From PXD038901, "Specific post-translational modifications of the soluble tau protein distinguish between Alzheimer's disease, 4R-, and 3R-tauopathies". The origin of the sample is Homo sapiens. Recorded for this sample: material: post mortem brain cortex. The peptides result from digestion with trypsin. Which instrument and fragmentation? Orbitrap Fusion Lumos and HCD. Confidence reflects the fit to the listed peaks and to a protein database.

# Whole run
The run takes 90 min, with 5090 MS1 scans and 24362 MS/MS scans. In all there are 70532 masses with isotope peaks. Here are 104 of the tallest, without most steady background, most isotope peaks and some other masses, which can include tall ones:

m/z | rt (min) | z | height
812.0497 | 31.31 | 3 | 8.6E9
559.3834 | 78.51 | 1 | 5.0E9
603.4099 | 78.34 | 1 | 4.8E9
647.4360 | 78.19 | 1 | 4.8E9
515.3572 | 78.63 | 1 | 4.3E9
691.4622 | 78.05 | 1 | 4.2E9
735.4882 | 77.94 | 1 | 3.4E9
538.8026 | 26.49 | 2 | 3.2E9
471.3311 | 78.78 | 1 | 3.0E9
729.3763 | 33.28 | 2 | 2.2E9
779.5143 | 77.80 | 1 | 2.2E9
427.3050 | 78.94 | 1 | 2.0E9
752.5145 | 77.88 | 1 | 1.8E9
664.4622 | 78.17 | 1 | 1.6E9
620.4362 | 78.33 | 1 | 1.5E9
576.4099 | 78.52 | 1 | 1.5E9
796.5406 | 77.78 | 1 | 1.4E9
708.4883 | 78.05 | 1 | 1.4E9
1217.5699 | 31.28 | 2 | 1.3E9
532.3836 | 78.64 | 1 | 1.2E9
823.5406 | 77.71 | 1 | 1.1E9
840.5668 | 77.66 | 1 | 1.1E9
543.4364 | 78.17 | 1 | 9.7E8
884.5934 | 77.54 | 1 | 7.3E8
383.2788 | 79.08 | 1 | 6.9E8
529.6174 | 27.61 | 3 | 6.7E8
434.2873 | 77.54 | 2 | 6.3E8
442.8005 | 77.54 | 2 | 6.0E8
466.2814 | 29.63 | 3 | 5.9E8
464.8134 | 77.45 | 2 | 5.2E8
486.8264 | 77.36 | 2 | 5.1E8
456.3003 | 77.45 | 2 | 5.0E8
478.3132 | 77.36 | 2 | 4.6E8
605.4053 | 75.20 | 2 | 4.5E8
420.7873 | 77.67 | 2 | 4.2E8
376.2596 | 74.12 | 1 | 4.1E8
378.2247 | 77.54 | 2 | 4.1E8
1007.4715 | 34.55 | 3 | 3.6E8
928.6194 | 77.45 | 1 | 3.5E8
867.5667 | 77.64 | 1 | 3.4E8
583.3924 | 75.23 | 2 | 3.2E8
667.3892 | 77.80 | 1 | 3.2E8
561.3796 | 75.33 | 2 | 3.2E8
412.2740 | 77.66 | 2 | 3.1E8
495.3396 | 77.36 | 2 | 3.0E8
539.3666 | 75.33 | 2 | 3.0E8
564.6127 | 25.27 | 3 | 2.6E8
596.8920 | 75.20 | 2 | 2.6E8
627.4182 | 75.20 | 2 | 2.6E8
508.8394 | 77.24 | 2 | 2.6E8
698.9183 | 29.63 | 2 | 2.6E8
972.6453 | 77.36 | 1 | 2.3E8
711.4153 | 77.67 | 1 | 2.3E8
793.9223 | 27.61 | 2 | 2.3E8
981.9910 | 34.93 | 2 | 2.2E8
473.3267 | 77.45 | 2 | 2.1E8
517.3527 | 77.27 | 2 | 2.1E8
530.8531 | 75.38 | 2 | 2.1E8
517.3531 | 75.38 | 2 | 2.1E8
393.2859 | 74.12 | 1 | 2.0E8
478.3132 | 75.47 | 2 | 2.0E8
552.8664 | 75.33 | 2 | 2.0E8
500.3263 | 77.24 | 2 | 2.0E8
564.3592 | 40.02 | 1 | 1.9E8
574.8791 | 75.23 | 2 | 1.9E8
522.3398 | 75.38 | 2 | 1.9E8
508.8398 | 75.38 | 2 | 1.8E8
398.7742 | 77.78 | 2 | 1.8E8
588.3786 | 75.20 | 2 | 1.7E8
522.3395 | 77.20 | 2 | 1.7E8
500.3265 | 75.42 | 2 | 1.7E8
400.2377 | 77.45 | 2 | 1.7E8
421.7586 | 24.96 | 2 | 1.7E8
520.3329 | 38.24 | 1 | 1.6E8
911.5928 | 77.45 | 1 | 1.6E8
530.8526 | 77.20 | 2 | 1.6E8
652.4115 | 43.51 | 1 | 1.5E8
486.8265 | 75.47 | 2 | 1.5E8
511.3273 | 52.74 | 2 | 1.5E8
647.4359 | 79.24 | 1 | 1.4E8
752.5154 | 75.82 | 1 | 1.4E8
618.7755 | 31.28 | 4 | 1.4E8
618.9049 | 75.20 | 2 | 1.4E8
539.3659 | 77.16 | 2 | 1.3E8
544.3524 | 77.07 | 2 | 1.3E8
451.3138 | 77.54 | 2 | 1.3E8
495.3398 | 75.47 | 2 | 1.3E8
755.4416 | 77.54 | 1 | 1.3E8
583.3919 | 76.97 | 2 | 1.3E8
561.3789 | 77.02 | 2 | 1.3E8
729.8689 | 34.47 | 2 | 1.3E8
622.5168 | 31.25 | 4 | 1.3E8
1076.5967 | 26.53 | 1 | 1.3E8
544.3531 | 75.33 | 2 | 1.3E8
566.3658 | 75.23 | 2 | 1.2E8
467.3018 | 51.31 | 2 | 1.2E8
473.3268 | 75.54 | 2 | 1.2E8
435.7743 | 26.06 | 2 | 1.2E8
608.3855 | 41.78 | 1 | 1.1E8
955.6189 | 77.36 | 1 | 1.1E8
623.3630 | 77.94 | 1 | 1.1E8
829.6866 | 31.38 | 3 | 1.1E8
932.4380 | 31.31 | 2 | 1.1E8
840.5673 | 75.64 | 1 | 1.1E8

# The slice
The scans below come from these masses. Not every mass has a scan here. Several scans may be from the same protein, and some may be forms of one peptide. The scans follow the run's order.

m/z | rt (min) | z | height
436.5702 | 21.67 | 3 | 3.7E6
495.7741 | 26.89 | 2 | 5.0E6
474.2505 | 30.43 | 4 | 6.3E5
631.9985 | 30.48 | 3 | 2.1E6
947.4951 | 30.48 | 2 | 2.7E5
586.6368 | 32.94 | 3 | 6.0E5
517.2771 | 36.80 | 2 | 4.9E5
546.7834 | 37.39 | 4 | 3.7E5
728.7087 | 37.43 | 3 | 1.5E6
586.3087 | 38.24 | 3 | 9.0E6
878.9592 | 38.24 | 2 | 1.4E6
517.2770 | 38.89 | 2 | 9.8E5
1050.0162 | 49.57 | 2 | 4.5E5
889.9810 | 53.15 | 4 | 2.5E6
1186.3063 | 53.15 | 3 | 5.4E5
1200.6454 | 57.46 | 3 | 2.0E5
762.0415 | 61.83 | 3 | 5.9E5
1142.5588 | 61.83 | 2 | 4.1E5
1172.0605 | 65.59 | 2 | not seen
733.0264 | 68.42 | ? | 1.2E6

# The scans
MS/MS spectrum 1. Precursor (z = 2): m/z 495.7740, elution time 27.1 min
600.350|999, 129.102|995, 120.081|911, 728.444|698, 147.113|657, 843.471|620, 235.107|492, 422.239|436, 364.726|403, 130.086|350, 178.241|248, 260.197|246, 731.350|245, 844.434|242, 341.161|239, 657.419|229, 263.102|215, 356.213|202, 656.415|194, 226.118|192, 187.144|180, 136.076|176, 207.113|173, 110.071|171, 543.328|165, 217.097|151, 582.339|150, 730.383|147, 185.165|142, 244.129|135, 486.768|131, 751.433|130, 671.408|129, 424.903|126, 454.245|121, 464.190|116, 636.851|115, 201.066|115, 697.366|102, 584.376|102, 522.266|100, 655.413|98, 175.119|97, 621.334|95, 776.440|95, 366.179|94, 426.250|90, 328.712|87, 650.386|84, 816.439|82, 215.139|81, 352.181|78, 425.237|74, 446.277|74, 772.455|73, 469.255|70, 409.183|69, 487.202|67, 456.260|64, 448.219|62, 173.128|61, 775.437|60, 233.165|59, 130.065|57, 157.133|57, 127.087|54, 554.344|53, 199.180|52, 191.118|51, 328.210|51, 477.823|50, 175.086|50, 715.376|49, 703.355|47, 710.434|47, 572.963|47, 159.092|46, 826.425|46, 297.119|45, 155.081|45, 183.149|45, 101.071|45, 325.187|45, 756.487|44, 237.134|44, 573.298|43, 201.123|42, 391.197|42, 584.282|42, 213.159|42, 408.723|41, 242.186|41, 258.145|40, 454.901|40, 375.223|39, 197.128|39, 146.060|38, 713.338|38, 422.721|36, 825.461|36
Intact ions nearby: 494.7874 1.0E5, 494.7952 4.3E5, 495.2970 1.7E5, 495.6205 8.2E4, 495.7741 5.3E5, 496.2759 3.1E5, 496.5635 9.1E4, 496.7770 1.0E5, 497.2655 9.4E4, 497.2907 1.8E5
Hits: {"FDKGPWLK": "99%"}
Peak assignments: 120.081: immonium F, 127.087: internal-GP-CO, 129.102: y1-H2O, 130.086: y1-NH3, 147.113: y1, 155.081: internal-GP, 159.092: immonium W, 235.107: a2, 242.186: y2-H2O, 244.129: internal-DK, 260.197: y2, 263.102: b2, 341.161: internal-GPW, 356.213: y6-NH3^2+, 364.726: y6^2+, 366.179: b6^2+, 391.197: b3, 422.239: y7^2+, 422.721: b7^2+, 446.277: y3, 448.219: b4, 454.245: internal-GPWL, 469.255: internal-KGPW, 486.768: p-H2O^2+, 543.328: y4, 600.350: y5, 703.355: a6, 713.338: b6-H2O, 728.444: y6, 731.350: b6, 816.439: a7, 825.461: y7-H2O, 826.425: b7-H2O, 843.471: y7, 844.434: b7

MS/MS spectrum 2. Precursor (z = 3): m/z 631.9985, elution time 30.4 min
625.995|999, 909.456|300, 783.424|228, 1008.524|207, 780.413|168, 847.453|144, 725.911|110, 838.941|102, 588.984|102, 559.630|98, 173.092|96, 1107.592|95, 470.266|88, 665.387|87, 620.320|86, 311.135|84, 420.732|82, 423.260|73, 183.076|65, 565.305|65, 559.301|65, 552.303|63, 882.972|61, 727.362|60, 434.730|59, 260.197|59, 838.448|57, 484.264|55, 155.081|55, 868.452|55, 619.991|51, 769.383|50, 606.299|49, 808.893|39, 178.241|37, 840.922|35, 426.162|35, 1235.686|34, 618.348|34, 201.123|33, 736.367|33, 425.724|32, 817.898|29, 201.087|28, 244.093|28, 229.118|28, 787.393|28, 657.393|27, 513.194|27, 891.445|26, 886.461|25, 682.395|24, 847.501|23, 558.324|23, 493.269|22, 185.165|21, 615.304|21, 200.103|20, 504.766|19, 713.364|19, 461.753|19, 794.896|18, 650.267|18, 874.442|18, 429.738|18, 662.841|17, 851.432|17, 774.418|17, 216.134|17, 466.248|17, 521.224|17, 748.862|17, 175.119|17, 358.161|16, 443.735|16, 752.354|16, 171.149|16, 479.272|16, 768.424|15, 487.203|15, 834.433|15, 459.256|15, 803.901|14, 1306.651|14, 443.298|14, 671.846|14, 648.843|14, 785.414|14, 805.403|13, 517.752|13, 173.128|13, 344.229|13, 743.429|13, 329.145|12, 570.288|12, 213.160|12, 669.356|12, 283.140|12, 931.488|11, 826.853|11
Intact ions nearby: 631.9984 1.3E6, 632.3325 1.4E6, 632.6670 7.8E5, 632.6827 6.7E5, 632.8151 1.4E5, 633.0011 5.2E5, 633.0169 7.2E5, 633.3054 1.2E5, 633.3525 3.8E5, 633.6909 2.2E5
Hits: {"EAQDSKKVVEDIEYLK": "99%"}
Peak assignments: 173.092: a2, 183.076: b2-H2O, 200.103: internal-AQ, 201.087: b2, 201.123: internal-VE-CO, 216.134: internal-SK, 229.118: internal-VE, 244.093: internal-QD, 260.197: y2, 311.135: b3-H2O, 329.145: b3, 344.229: internal-SKK, 358.161: internal-EDI, 423.260: y3, 426.162: b4-H2O, 434.730: b8-H2O^2+, 443.298: internal-SKKV, 443.735: b8^2+, 459.256: internal-DSKK, 484.264: b9-H2O^2+, 487.203: internal-EDIE, 493.269: b9^2+, 504.766: y8^2+, 513.194: b5-H2O, 521.224: internal-DIEY, 552.303: y4, 565.305: y14^3+, 588.984: y15^3+, 606.299: b11-H2O^2+, 615.304: b11^2+, 618.348: y10^2+, 625.995: p-H2O^3+, 662.841: b12-H2O^2+, 665.387: y5, 671.846: b12^2+, 682.395: y11^2+, 725.911: y12^2+, 727.362: b13-H2O^2+, 736.367: b13^2+, 769.383: b7-H2O, 774.418: y13-H2O^2+, 780.413: y6, 783.424: y13^2+, 787.393: b7, 808.893: b14-H2O^2+, 817.898: b14^2+, 838.448: y14-H2O^2+, 838.941: y14-NH3^2+, 847.453: y14^2+, 868.452: b8-H2O, 874.442: b15^2+, 882.972: y15^2+, 886.461: b8, 891.445: y7-H2O, 909.456: y7, 1008.524: y8, 1107.592: y9, 1235.686: y10

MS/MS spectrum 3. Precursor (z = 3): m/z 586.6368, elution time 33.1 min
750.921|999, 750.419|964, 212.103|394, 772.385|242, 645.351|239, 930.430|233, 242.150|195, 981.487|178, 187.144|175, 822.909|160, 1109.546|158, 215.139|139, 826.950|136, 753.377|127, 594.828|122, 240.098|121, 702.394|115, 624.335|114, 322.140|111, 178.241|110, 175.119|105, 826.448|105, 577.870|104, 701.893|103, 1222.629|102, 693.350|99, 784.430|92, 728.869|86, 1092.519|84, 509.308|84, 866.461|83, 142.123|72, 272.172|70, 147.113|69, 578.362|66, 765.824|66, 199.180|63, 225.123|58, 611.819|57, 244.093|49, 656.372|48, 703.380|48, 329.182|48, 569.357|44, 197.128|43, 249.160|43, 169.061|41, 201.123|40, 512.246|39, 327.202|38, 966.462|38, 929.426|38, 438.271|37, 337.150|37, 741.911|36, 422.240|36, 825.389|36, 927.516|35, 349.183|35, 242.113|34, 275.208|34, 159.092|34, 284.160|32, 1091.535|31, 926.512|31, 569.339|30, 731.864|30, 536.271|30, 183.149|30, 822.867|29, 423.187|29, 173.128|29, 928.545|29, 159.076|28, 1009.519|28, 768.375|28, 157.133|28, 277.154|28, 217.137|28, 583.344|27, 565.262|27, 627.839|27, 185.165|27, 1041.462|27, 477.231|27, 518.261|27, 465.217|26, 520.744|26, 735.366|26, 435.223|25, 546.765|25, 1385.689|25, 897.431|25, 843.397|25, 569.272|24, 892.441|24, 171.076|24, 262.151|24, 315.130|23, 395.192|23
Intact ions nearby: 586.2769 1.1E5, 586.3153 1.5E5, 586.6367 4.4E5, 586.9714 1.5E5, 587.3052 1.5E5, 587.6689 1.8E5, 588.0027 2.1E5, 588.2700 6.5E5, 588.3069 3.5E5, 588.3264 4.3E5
Hits: {"ITSAYLQDIEN(deam)AYKK": "99%"}
Peak assignments: 147.113: y1, 187.144: a2, 197.128: b2-H2O, 215.139: b2, 275.208: y2, 284.160: b3-H2O, 322.140: internal-SAY, 423.187: internal-TSAY, 435.223: internal-SAYL, 438.271: y3, 509.308: y4, 518.261: b5-H2O, 536.271: b5, 546.765: y9-NH3^2+, 611.819: y10^2+, 624.335: y5, 693.350: y11^2+, 728.869: y12^2+, 735.366: y6-H2O, 753.377: y6, 772.385: y13^2+, 822.909: y14^2+, 866.461: y7, 892.441: b8, 981.487: y8, 1091.535: y9-H2O, 1092.519: y9-NH3, 1109.546: y9, 1222.629: y10, 1385.689: y11

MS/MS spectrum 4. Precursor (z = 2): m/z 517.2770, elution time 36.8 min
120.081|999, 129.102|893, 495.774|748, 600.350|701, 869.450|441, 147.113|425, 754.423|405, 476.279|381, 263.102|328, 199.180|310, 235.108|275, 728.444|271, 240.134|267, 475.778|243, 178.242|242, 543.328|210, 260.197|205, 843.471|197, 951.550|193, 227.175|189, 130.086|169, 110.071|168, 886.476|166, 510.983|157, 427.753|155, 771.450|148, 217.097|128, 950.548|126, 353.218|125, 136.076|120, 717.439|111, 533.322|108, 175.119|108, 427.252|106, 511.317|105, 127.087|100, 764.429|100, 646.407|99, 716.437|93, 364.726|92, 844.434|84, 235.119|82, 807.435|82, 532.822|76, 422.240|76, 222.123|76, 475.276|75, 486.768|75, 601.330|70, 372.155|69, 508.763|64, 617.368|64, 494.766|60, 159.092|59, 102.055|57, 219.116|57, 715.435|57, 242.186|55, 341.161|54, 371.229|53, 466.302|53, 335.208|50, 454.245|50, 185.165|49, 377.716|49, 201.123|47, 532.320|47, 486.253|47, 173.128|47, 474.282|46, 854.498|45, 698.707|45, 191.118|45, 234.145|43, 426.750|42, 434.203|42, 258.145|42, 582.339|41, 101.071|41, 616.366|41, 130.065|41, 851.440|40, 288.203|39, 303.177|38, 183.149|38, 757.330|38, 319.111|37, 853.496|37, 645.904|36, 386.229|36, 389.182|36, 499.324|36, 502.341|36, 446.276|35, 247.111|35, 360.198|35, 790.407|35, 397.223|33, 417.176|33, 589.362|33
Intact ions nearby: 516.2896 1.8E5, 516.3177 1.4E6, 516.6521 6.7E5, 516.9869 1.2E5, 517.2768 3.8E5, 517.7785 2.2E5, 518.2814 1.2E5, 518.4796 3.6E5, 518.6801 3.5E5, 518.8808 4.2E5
Relative to scan 1, the neutral mass is about 43.01 Da heavier. Shared peaks include scan 1's b2, y1, y2, y3, y4 and y5. Shifted by that mass, divided by the ion's charge: scan 1's b3 to 434.203, y6 to 771.450, y6^2+ to 386.229, y7 to 886.476.
Hits: {"FDK(carb)GPWLK": "60%", "(carb)-FDKGPWLK": "30%"}
These differ only in where the modification sits.
Peak assignments (best match): 120.081: immonium F, 129.102: y1-H2O, 130.086: y1-NH3, 147.113: y1, 159.092: immonium W, 235.108: a2, 242.186: y2-H2O, 260.197: y2, 263.102: b2, 341.161: internal-GPW, 377.716: y6-NH3^2+, 386.229: y6^2+, 397.223: internal-PWL, 417.176: b3-NH3, 434.203: b3, 446.276: y3, 454.245: internal-GPWL, 508.763: p-NH3^2+, 543.328: y4, 600.350: y5, 754.423: y6-NH3, 757.330: b6-NH3, 771.450: y6, 869.450: y7-NH3, 886.476: y7

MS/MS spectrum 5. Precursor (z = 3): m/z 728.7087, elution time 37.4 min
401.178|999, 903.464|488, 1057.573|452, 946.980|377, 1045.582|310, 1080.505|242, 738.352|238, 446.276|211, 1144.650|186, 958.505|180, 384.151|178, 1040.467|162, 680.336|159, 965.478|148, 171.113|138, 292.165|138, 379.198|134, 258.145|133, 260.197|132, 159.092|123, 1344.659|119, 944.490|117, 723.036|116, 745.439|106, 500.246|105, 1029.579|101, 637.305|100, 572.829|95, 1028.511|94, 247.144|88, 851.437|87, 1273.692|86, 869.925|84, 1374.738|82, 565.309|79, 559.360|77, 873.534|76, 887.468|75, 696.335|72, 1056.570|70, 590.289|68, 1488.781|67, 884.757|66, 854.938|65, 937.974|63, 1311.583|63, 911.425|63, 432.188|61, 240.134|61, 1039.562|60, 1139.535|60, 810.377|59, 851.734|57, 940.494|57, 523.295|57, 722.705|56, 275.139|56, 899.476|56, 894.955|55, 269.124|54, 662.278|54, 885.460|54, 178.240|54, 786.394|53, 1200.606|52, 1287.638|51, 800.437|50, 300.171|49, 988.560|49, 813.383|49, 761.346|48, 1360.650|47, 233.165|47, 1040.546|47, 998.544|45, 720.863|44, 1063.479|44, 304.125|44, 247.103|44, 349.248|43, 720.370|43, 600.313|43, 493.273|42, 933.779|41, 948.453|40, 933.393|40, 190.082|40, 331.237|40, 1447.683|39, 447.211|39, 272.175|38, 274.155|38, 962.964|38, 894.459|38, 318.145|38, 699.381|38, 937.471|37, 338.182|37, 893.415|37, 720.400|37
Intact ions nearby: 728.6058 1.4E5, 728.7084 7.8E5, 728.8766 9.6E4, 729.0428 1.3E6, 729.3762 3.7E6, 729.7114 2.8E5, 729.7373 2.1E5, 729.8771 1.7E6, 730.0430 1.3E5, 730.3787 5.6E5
Hits: {"KYSPGYNTEVGDKWIWLK": "99%"}
Peak assignments: 159.092: immonium W, 260.197: y2, 272.175: internal-WI-CO, 274.155: b2-H2O, 275.139: b2-NH3, 292.165: b2, 300.171: internal-WI, 318.145: internal-PGY, 379.198: b3, 432.188: internal-PGYN, 446.276: y3, 447.211: b8-H2O^2+, 523.295: y8^2+, 559.360: y4, 572.829: y9^2+, 662.278: internal-PGYNTE, 696.335: b6, 722.705: p-H2O^3+, 723.036: p-NH3^3+, 745.439: y5, 810.377: b7, 813.383: b14^2+, 854.938: y14^2+, 869.925: b15^2+, 873.534: y6, 893.415: b8-H2O, 894.459: y15-H2O^2+, 894.955: y15-NH3^2+, 903.464: y15^2+, 911.425: b8, 937.974: y16-H2O^2+, 946.980: y16^2+, 962.964: b16^2+, 988.560: y7, 1028.511: y17^2+, 1040.467: b9, 1045.582: y8, 1139.535: b10, 1144.650: y9, 1273.692: y10, 1311.583: b12, 1374.738: y11, 1488.781: y12

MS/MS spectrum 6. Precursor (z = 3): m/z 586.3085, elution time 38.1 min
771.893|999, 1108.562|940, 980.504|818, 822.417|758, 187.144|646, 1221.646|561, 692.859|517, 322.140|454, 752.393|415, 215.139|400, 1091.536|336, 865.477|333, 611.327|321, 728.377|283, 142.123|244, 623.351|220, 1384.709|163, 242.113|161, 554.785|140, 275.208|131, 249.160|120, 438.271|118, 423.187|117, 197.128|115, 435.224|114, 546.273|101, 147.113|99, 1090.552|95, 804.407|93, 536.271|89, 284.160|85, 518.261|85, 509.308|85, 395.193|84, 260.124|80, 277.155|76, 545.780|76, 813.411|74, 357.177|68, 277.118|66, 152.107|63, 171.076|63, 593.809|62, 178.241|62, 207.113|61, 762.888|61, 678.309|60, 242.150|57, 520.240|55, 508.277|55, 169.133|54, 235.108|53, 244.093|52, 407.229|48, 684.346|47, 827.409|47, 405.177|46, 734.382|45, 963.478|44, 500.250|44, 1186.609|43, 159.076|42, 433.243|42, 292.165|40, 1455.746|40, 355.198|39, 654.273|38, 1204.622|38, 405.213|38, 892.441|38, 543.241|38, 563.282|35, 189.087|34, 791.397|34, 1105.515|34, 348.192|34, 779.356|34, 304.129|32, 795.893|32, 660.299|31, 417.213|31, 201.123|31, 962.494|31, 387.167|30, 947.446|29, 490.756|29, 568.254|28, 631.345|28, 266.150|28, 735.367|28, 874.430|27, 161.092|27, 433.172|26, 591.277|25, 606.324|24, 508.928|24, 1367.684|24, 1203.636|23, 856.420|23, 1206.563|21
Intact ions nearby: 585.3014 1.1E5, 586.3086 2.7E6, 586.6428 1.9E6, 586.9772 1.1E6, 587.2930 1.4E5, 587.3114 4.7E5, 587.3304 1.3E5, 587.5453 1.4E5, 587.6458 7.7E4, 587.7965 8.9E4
Against scan 3, this peptide measures about 0.98 Da lighter. Recurring here: that scan's b2, b5, b8, y1, y2, y3 and y4. Shifted by that mass: that scan's y5 to 623.351, y6 to 752.393, y7 to 865.477, y8 to 980.504, y9 to 1108.562.
Hits: {"ITSAYLQDIENAYKK": "99%"}
Peak assignments: 147.113: y1, 159.076: internal-SA, 161.092: internal-TS-CO, 171.076: internal-TS-H2O, 187.144: a2, 189.087: internal-TS, 197.128: b2-H2O, 207.113: internal-AY-CO, 215.139: b2, 235.108: internal-AY, 242.113: internal-TSA-H2O, 242.150: internal-LQ, 244.093: internal-QD, 249.160: internal-YL-CO, 260.124: internal-TSA, 275.208: y2, 277.155: internal-YL, 284.160: b3-H2O, 292.165: internal-YK, 304.129: internal-SAY-H2O, 322.140: internal-SAY, 348.192: internal-AYL, 355.198: b4-H2O, 357.177: internal-LQD, 405.213: internal-YLQ, 423.187: internal-TSAY, 433.243: y7^2+, 435.224: internal-SAYL, 438.271: y3, 490.756: y8^2+, 508.277: a5, 509.308: y4, 518.261: b5-H2O, 520.240: internal-YLQD, 536.271: b5, 545.780: y9-H2O^2+, 546.273: y9-NH3^2+, 554.785: y9^2+, 606.324: y5-NH3, 611.327: y10^2+, 623.351: y5, 631.345: b6-H2O, 684.346: y11-NH3^2+, 692.859: y11^2+, 728.377: y12^2+, 734.382: y6-H2O, 735.367: y6-NH3, 752.393: y6, 762.888: y13-H2O^2+, 771.893: y13^2+, 813.411: y14-H2O^2+, 822.417: y14^2+, 865.477: y7, 874.430: b8-H2O, 892.441: b8, 962.494: y8-H2O, 963.478: y8-NH3, 980.504: y8, 1090.552: y9-H2O, 1091.536: y9-NH3, 1108.562: y9, 1203.636: y10-H2O, 1204.622: y10-NH3, 1221.646: y10, 1367.684: y11-NH3, 1384.709: y11, 1455.746: y12

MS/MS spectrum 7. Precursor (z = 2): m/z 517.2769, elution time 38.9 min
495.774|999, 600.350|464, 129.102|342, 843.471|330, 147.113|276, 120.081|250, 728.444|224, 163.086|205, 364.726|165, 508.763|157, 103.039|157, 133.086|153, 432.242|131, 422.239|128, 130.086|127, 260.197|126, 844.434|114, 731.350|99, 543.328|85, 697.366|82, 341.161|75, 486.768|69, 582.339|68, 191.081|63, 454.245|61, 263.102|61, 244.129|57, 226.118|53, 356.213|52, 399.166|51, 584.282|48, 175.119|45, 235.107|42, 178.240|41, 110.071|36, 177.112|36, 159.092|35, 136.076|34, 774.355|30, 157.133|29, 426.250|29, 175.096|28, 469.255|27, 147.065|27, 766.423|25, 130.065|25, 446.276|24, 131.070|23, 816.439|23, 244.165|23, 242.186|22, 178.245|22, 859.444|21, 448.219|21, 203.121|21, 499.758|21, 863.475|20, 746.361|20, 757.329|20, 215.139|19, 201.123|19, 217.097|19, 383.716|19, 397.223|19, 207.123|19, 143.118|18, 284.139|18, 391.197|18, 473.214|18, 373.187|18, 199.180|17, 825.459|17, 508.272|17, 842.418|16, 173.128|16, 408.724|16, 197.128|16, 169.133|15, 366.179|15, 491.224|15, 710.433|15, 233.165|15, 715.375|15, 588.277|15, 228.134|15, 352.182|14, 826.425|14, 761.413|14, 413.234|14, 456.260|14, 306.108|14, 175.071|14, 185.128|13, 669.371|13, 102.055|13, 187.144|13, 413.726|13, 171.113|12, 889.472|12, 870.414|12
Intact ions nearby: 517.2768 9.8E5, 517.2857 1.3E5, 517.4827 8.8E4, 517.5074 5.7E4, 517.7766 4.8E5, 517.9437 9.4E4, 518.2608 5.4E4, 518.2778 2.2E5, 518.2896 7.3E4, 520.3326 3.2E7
Against scan 1, this peptide measures about 43.01 Da heavier. Recurring here: scan 1's y2, y3, y4, y5, y6, y6^2+, y7 and y7^2+. Shifted by that mass: scan 1's b2 to 306.108, b4 to 491.224, b6 to 774.355.
Hits: {"(carb)-FDKGPWLK": "90%"}
Peak assignments: 120.081: immonium F, 129.102: y1-H2O, 130.086: y1-NH3, 147.113: y1, 159.092: immonium W, 163.086: a1, 191.081: b1, 242.186: y2-H2O, 244.129: internal-DK, 260.197: y2, 284.139: internal-PW, 306.108: b2, 341.161: internal-GPW, 356.213: y6-NH3^2+, 364.726: y6^2+, 397.223: internal-PWL, 413.234: y7-H2O^2+, 413.726: y7-NH3^2+, 422.239: y7^2+, 446.276: y3, 454.245: internal-GPWL, 469.255: internal-KGPW, 473.214: b4-H2O, 491.224: b4, 508.272: p-H2O^2+, 508.763: p-NH3^2+, 543.328: y4, 588.277: b5, 600.350: y5, 728.444: y6, 746.361: a6, 757.329: b6-NH3, 774.355: b6, 825.459: y7-H2O, 843.471: y7, 870.414: b7-NH3

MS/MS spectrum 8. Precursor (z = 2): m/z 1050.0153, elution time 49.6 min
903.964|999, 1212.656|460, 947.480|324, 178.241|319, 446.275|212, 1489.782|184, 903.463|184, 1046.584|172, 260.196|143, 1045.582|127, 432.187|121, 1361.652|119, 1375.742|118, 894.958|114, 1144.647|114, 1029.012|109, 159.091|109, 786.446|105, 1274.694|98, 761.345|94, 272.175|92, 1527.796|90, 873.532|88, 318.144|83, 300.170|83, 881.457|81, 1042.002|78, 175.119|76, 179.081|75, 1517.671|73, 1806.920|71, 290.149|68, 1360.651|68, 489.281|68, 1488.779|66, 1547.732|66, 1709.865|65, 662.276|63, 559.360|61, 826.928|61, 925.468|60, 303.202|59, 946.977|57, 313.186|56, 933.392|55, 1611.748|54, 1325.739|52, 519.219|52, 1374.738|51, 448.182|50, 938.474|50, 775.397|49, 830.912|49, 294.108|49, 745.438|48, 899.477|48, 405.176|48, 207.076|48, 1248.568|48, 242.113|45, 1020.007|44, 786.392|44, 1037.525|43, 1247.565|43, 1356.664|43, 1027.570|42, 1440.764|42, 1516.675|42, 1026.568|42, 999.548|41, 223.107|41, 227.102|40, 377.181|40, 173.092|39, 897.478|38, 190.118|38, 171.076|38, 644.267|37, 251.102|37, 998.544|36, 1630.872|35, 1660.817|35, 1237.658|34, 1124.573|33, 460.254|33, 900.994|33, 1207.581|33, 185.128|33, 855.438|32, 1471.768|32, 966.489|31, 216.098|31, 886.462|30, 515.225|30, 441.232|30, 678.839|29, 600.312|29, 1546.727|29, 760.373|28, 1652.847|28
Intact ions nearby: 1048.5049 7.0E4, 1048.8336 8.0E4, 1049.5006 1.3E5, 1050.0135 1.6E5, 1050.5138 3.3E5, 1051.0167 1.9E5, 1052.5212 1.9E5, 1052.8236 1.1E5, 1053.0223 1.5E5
Compared with scan 5, the neutral mass is about 85.09 Da lighter. Recurring here: that scan's y5, y6, y8, y9, y11, y12, y15^2+ and y16^2+. Moved by the same mass: that scan's b2 to 207.076 (b1 here), b3 to 294.108 (b2 here).
Hits: {"(carb)-YSPGYNTEVGDKWIWLK": "90%"}
Peak assignments: 159.091: immonium W, 179.081: a1, 207.076: b1, 242.113: internal-SPG, 260.196: y2, 294.108: b2, 318.144: internal-PGY, 405.176: internal-SPGY, 432.187: internal-PGYN, 446.275: y3, 448.182: b4, 559.360: y4, 662.276: internal-PGYNTE, 745.438: y5, 873.532: y6, 894.958: y15-NH3^2+, 903.463: y15^2+, 946.977: y16^2+, 1027.570: y8-H2O, 1045.582: y8, 1144.647: y9, 1374.738: y11, 1488.779: y12

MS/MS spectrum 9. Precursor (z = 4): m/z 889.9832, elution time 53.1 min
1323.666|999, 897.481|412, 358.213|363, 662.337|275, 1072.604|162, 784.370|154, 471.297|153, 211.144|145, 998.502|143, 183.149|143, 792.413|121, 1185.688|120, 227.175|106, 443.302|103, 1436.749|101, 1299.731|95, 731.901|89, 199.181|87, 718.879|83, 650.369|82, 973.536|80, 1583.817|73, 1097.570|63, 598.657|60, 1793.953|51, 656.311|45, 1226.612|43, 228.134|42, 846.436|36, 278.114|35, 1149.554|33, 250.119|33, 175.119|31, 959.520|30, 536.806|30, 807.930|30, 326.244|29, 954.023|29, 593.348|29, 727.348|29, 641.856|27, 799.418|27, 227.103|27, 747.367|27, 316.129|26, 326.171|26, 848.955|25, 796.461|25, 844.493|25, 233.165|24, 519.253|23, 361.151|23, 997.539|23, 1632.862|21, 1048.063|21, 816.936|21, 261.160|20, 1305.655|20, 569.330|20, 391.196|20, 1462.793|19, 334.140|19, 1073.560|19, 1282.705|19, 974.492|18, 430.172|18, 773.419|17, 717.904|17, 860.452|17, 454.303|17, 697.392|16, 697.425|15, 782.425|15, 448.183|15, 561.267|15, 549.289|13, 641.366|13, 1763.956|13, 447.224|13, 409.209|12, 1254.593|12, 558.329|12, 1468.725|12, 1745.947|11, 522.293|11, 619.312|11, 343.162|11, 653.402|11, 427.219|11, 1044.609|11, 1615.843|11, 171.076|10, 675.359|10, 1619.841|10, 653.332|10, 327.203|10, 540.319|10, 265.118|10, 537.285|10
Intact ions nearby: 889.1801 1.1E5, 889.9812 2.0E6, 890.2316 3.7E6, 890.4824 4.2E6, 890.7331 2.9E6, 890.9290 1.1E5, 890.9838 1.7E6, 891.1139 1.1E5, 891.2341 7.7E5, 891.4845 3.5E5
Hits: {"LLVQDKFEVLNYTSIPIFLPEVTIGAHQTDR": "99%"}
Peak assignments: 175.119: y1, 183.149: internal-IP-CO, 199.181: a2, 211.144: internal-IP, 227.103: internal-PE, 227.175: b2, 228.134: internal-VQ, 233.165: internal-IF-CO, 250.119: internal-NY-CO, 261.160: internal-IF, 265.118: internal-YT, 278.114: internal-NY, 326.171: internal-PEV, 326.244: b3, 327.203: internal-VLN, 343.162: internal-VQD, 358.213: internal-PIF, 391.196: y3, 427.219: internal-PEVT, 454.303: b4, 471.297: internal-IPIF, 519.253: y4, 536.806: b9^2+, 549.289: y10^2+, 569.330: b5, 593.348: b10^2+, 598.657: y16^3+, 641.366: b11-H2O^2+, 641.856: b11-NH3^2+, 650.369: b11^2+, 653.332: y12-H2O^2+, 656.311: y5, 662.337: y12^2+, 697.392: internal-PIFLPE, 697.425: b6, 718.879: y13^2+, 727.348: y6, 731.901: b12^2+, 773.419: b13-H2O^2+, 782.425: b13^2+, 784.370: y7, 792.413: y14^2+, 816.936: b14-H2O^2+, 844.493: b7, 848.955: y15^2+, 897.481: y16^2+, 954.023: y17^2+, 973.536: b8, 997.539: y18^2+, 998.502: y9, 1044.609: a9, 1048.063: y19^2+, 1072.604: b9, 1097.570: y10, 1185.688: b10, 1226.612: y11, 1282.705: b11-NH3, 1299.731: b11, 1305.655: y12-H2O, 1323.666: y12, 1436.749: y13, 1462.793: b12, 1583.817: y14, 1632.862: b14-H2O, 1745.947: b15-H2O, 1763.956: b15, 1793.953: y16

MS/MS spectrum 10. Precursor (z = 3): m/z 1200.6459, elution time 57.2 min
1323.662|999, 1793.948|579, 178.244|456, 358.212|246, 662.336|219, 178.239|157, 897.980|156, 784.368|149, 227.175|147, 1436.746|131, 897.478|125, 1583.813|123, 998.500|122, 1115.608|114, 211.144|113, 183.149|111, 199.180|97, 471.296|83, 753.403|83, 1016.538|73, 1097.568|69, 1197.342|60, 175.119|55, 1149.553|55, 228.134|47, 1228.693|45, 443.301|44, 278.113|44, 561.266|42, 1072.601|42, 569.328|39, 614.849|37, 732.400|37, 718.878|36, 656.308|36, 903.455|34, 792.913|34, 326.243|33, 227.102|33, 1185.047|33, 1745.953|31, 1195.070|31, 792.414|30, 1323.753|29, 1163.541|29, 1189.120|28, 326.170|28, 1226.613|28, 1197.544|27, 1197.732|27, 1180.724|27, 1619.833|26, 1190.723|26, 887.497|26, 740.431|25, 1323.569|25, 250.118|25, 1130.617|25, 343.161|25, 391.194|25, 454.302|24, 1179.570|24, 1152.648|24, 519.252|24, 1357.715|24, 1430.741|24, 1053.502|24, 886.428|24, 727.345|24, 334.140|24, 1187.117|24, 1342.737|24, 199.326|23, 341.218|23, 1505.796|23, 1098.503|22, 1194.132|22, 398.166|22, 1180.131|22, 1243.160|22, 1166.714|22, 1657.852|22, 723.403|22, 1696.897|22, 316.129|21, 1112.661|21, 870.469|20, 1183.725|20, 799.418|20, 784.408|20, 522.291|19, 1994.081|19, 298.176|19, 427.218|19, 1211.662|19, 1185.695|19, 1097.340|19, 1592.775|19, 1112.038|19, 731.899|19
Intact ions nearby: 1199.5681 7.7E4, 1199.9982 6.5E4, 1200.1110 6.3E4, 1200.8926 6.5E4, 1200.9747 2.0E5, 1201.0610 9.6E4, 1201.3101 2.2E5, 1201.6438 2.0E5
Against scan 9, this peptide measures about 43.01 Da heavier. Shared peaks include scan 9's y12, y12^2+, y13, y13^2+, y14, y14^2+, y16 and y16^2+. Moved by the same mass: that scan's b6 to 740.431, b7 to 887.497, b8 to 1016.538, b9 to 1115.608, b10 to 1228.693.
Hits: {"LLVQDK(carb)FEVLNYTSIPIFLPEVTIGAHQTDR": "85%"}
Peak assignments: 175.119: y1, 183.149: internal-IP-CO, 199.180: a2, 211.144: internal-IP, 227.102: internal-PE, 227.175: b2, 228.134: internal-VQ, 250.118: internal-NY-CO, 278.113: internal-NY, 298.176: internal-SIP, 326.170: internal-PEV, 326.243: b3, 341.218: internal-LVQ, 343.161: internal-VQD, 358.212: internal-PIF, 391.194: y3, 427.218: internal-PEVT, 454.302: b4, 471.296: internal-IPIF, 519.252: y4, 569.328: b5, 614.849: b10^2+, 656.308: y5, 662.336: y12^2+, 718.878: y13^2+, 723.403: b6-NH3, 727.345: y6, 740.431: b6, 753.403: b12^2+, 784.368: y7, 792.414: y14^2+, 792.913: y14^2+ iso1, 870.469: b7-NH3, 887.497: b7, 897.478: y16^2+, 897.980: y16^2+ iso1, 998.500: y9, 1016.538: b8, 1097.568: y10, 1115.608: b9, 1130.617: b19-NH3^2+, 1211.662: b10-NH3, 1226.613: y11, 1228.693: b10, 1243.160: y22^2+, 1323.662: y12, 1342.737: b11, 1430.741: y25^2+, 1436.746: y13, 1505.796: b12, 1583.813: y14, 1696.897: y15, 1793.948: y16, 1994.081: y18

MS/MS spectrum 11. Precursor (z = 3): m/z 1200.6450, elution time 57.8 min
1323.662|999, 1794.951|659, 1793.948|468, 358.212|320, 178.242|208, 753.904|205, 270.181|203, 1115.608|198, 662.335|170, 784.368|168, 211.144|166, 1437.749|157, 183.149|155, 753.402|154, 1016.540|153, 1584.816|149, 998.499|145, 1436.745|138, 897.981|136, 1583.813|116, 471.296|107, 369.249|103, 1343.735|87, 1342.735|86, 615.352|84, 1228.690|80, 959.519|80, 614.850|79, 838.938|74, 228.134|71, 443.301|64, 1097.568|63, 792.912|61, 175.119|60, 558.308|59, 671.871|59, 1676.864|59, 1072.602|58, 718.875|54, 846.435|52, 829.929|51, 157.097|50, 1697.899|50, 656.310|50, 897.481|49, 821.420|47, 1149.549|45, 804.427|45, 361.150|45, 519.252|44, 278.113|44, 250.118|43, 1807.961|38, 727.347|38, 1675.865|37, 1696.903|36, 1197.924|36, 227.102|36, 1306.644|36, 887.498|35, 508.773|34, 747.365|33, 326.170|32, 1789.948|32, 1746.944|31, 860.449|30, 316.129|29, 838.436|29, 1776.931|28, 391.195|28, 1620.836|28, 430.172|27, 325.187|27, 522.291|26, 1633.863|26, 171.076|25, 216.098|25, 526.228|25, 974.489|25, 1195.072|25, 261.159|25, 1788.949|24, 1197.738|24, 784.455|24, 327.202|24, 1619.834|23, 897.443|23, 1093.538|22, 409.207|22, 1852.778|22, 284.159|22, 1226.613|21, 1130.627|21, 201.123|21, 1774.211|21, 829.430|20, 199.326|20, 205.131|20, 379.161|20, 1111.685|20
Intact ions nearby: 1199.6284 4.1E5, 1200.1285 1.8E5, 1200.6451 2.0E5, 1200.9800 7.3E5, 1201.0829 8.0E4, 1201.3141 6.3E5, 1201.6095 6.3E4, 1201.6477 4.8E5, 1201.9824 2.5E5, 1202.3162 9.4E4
The same precursor as scan 10. A modification may sit on another residue here, which would move the fragments between the two sites. The peaks in common include that scan's y12, y12^2+, y13, y13^2+, y14, y15, y16 and y16^2+.
Hits: {"(carb)-LLVQDKFEVLNYTSIPIFLPEVTIGAHQTDR": "85%"}
Peak assignments: 157.097: b1, 175.119: y1, 183.149: internal-IP-CO, 201.123: internal-SI, 211.144: internal-IP, 227.102: internal-PE, 228.134: internal-VQ, 250.118: internal-NY-CO, 261.159: internal-IF, 270.181: b2, 278.113: internal-NY, 326.170: internal-PEV, 327.202: internal-VLN, 358.212: internal-PIF, 361.150: internal-NYT-H2O, 369.249: b3, 379.161: internal-NYT, 391.195: y3, 471.296: internal-IPIF, 508.773: b8^2+, 519.252: y4, 558.308: b9^2+, 614.850: b10^2+, 615.352: b10^2+ iso1, 656.310: y5, 662.335: y12^2+, 671.871: b11^2+, 718.875: y13^2+, 727.347: y6, 753.402: b12^2+, 753.904: b12^2+ iso1, 784.368: y7, 838.436: b14-H2O^2+, 887.498: b7, 897.481: y16^2+, 998.499: y9, 1016.540: b8, 1097.568: y10, 1115.608: b9, 1226.613: y11, 1228.690: b10, 1306.644: y12-NH3, 1323.662: y12, 1342.735: b11, 1343.735: b11 iso1, 1436.745: y13, 1437.749: y13 iso1, 1583.813: y14, 1584.816: y14 iso1, 1675.865: b14-H2O, 1676.864: b14-NH3, 1696.903: y15, 1697.899: y15 iso1, 1776.931: y16-NH3, 1788.949: b15-H2O, 1789.948: b15-NH3, 1793.948: y16, 1794.951: y16 iso1

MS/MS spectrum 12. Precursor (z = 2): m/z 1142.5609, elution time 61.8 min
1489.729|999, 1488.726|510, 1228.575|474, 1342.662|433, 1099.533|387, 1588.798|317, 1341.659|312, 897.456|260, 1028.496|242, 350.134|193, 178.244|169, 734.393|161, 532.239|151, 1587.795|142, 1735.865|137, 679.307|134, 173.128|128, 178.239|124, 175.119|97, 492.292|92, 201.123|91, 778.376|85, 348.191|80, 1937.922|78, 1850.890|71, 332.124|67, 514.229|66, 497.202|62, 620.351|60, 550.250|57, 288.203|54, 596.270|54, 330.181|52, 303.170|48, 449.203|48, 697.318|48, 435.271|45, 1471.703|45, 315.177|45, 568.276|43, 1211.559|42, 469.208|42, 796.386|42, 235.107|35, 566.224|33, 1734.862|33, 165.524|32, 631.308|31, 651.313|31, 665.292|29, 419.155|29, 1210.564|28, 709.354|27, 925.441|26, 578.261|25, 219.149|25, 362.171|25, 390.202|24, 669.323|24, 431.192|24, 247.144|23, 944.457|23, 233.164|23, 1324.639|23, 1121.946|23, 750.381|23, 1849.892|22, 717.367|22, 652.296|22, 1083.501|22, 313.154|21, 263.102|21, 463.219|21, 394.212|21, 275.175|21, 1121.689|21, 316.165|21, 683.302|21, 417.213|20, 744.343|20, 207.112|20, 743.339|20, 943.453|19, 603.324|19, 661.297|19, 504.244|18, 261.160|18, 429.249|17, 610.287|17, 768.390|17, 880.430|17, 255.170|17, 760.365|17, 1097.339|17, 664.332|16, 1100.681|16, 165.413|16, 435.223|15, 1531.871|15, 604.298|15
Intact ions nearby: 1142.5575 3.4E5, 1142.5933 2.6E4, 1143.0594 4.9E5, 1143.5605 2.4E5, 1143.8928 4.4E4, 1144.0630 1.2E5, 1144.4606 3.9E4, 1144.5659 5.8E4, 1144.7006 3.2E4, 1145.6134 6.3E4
Hits: {"SIFSDFVFLEAMYNQGFIR": "99%"}
Peak assignments: 173.128: a2, 175.119: y1, 201.123: b2, 207.112: internal-FS-CO, 219.149: internal-FV-CO, 233.164: internal-IF-CO, 235.107: internal-FS, 247.144: internal-FV, 261.160: internal-IF, 263.102: internal-DF, 288.203: y2, 330.181: b3-H2O, 332.124: internal-FSD-H2O, 348.191: b3, 350.134: internal-FSD, 362.171: internal-DFV, 390.202: internal-FLE, 394.212: internal-FVF, 417.213: b4-H2O, 435.223: b4, 435.271: y3, 449.203: internal-SDFV, 463.219: internal-IFSD, 492.292: y4, 497.202: internal-FSDF, 532.239: b5-H2O, 550.250: b5, 603.324: y5-NH3, 620.351: y5, 669.323: a6, 679.307: b6-H2O, 697.318: b6, 717.367: y6-NH3, 734.393: y6, 768.390: a7, 778.376: b7-H2O, 796.386: b7, 880.430: y7-NH3, 897.456: y7, 925.441: y15^2+, 943.453: b8, 1028.496: y8, 1099.533: y9, 1210.564: y10-H2O, 1211.559: y10-NH3, 1228.575: y10, 1324.639: y11-NH3, 1341.659: y11, 1342.662: y11 iso1, 1471.703: y12-NH3, 1488.726: y12, 1587.795: y13, 1734.862: y14, 1849.892: y15

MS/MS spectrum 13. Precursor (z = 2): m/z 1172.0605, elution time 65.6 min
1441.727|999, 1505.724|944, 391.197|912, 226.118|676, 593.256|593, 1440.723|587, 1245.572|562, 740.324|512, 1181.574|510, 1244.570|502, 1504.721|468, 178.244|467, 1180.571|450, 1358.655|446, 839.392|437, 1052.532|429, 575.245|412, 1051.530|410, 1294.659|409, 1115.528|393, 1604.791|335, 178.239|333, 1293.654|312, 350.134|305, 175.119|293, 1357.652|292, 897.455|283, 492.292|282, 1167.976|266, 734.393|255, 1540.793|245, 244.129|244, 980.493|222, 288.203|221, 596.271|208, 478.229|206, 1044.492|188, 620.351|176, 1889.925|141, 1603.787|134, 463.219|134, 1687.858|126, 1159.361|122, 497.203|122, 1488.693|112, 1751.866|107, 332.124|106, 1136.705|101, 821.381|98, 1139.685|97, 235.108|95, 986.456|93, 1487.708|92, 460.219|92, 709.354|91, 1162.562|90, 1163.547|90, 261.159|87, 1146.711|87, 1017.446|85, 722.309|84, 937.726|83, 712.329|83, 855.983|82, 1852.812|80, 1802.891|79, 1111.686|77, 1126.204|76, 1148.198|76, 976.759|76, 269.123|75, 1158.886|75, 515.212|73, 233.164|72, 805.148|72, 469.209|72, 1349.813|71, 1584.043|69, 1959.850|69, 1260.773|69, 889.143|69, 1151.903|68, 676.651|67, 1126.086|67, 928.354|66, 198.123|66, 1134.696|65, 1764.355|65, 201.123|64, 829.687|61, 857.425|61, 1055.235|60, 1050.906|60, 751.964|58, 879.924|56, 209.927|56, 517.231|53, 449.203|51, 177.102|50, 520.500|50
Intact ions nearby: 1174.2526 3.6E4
Compared with scan 12, the neutral mass is about 59.00 Da heavier. Shared peaks include scan 12's y1, y2, y4, y5, y6 and y7.
Hits: {"(carb)-SIFSDFVFLEAM(ox)YNQGFIR": "90%"}
Peak assignments: 175.119: y1, 226.118: b2-H2O, 244.129: b2, 288.203: y2, 332.124: internal-FSD-H2O, 350.134: internal-FSD, 391.197: b3, 449.203: internal-SDFV, 460.219: b4-H2O, 463.219: internal-IFSD, 478.229: b4, 492.292: y4, 497.203: internal-FSDF, 575.245: b5-H2O, 593.256: b5, 620.351: y5, 712.329: a6, 722.309: b6-H2O, 734.393: y6, 740.324: b6, 821.381: b7-H2O, 839.392: b7, 897.455: y7, 980.493: y8-CH4SO, 986.456: b8, 1044.492: y8, 1051.530: y9-CH4SO, 1052.532: y9-CH4SO iso1, 1115.528: y9, 1163.547: p-NH3^2+, 1180.571: y10-CH4SO, 1181.574: y10-CH4SO iso1, 1244.570: y10, 1245.572: y10 iso1, 1293.654: y11-CH4SO, 1294.659: y11-CH4SO iso1, 1357.652: y11, 1358.655: y11 iso1, 1440.723: y12-CH4SO, 1441.727: y12-CH4SO iso1, 1487.708: y12-NH3, 1504.721: y12, 1603.787: y13

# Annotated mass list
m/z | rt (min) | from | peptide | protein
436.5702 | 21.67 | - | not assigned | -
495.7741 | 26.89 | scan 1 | FDKGPWLK | NDUFA10
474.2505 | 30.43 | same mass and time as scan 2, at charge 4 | EAQDSKKVVEDIEYLK | NDUFA10
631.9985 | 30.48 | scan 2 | EAQDSKKVVEDIEYLK | NDUFA10
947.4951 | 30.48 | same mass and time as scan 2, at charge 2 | EAQDSKKVVEDIEYLK | NDUFA10
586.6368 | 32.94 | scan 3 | ITSAYLQDIEN(deam)AYKK | NDUFA10
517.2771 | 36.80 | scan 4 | FDK(carb)GPWLK (site uncertain) | NDUFA10
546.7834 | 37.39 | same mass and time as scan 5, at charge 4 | KYSPGYNTEVGDKWIWLK | NDUFA10
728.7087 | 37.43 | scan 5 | KYSPGYNTEVGDKWIWLK | NDUFA10
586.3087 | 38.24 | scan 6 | ITSAYLQDIENAYKK | NDUFA10
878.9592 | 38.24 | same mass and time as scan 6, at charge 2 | ITSAYLQDIENAYKK | NDUFA10
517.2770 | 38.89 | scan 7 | (carb)-FDKGPWLK | NDUFA10
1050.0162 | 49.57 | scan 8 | (carb)-YSPGYNTEVGDKWIWLK | NDUFA10
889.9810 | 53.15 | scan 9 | LLVQDKFEVLNYTSIPIFLPEVTIGAHQTDR | NDUFA10
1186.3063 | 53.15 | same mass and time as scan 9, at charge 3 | LLVQDKFEVLNYTSIPIFLPEVTIGAHQTDR | NDUFA10
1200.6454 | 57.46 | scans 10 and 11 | LLVQDK(carb)FEVLNYTSIPIFLPEVTIGAHQTDR | NDUFA10
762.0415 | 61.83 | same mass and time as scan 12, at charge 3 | SIFSDFVFLEAMYNQGFIR | NDUFA10
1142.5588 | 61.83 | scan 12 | SIFSDFVFLEAMYNQGFIR | NDUFA10
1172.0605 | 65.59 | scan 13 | (carb)-SIFSDFVFLEAM(ox)YNQGFIR | NDUFA10
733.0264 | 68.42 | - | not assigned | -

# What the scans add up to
- Scans 1, 2, 3, 4, 5, 6, 7, 8, 9, 10, 11, 12 and 13: 7 peptides of NADH dehydrogenase [ubiquinone] 1 alpha subcomplex subunit 10, mitochondrial (NDUFA10, O95299). These scans cover residues 162-180, 229-243, 262-285, 296-326 and 338-355 of its 355 residues.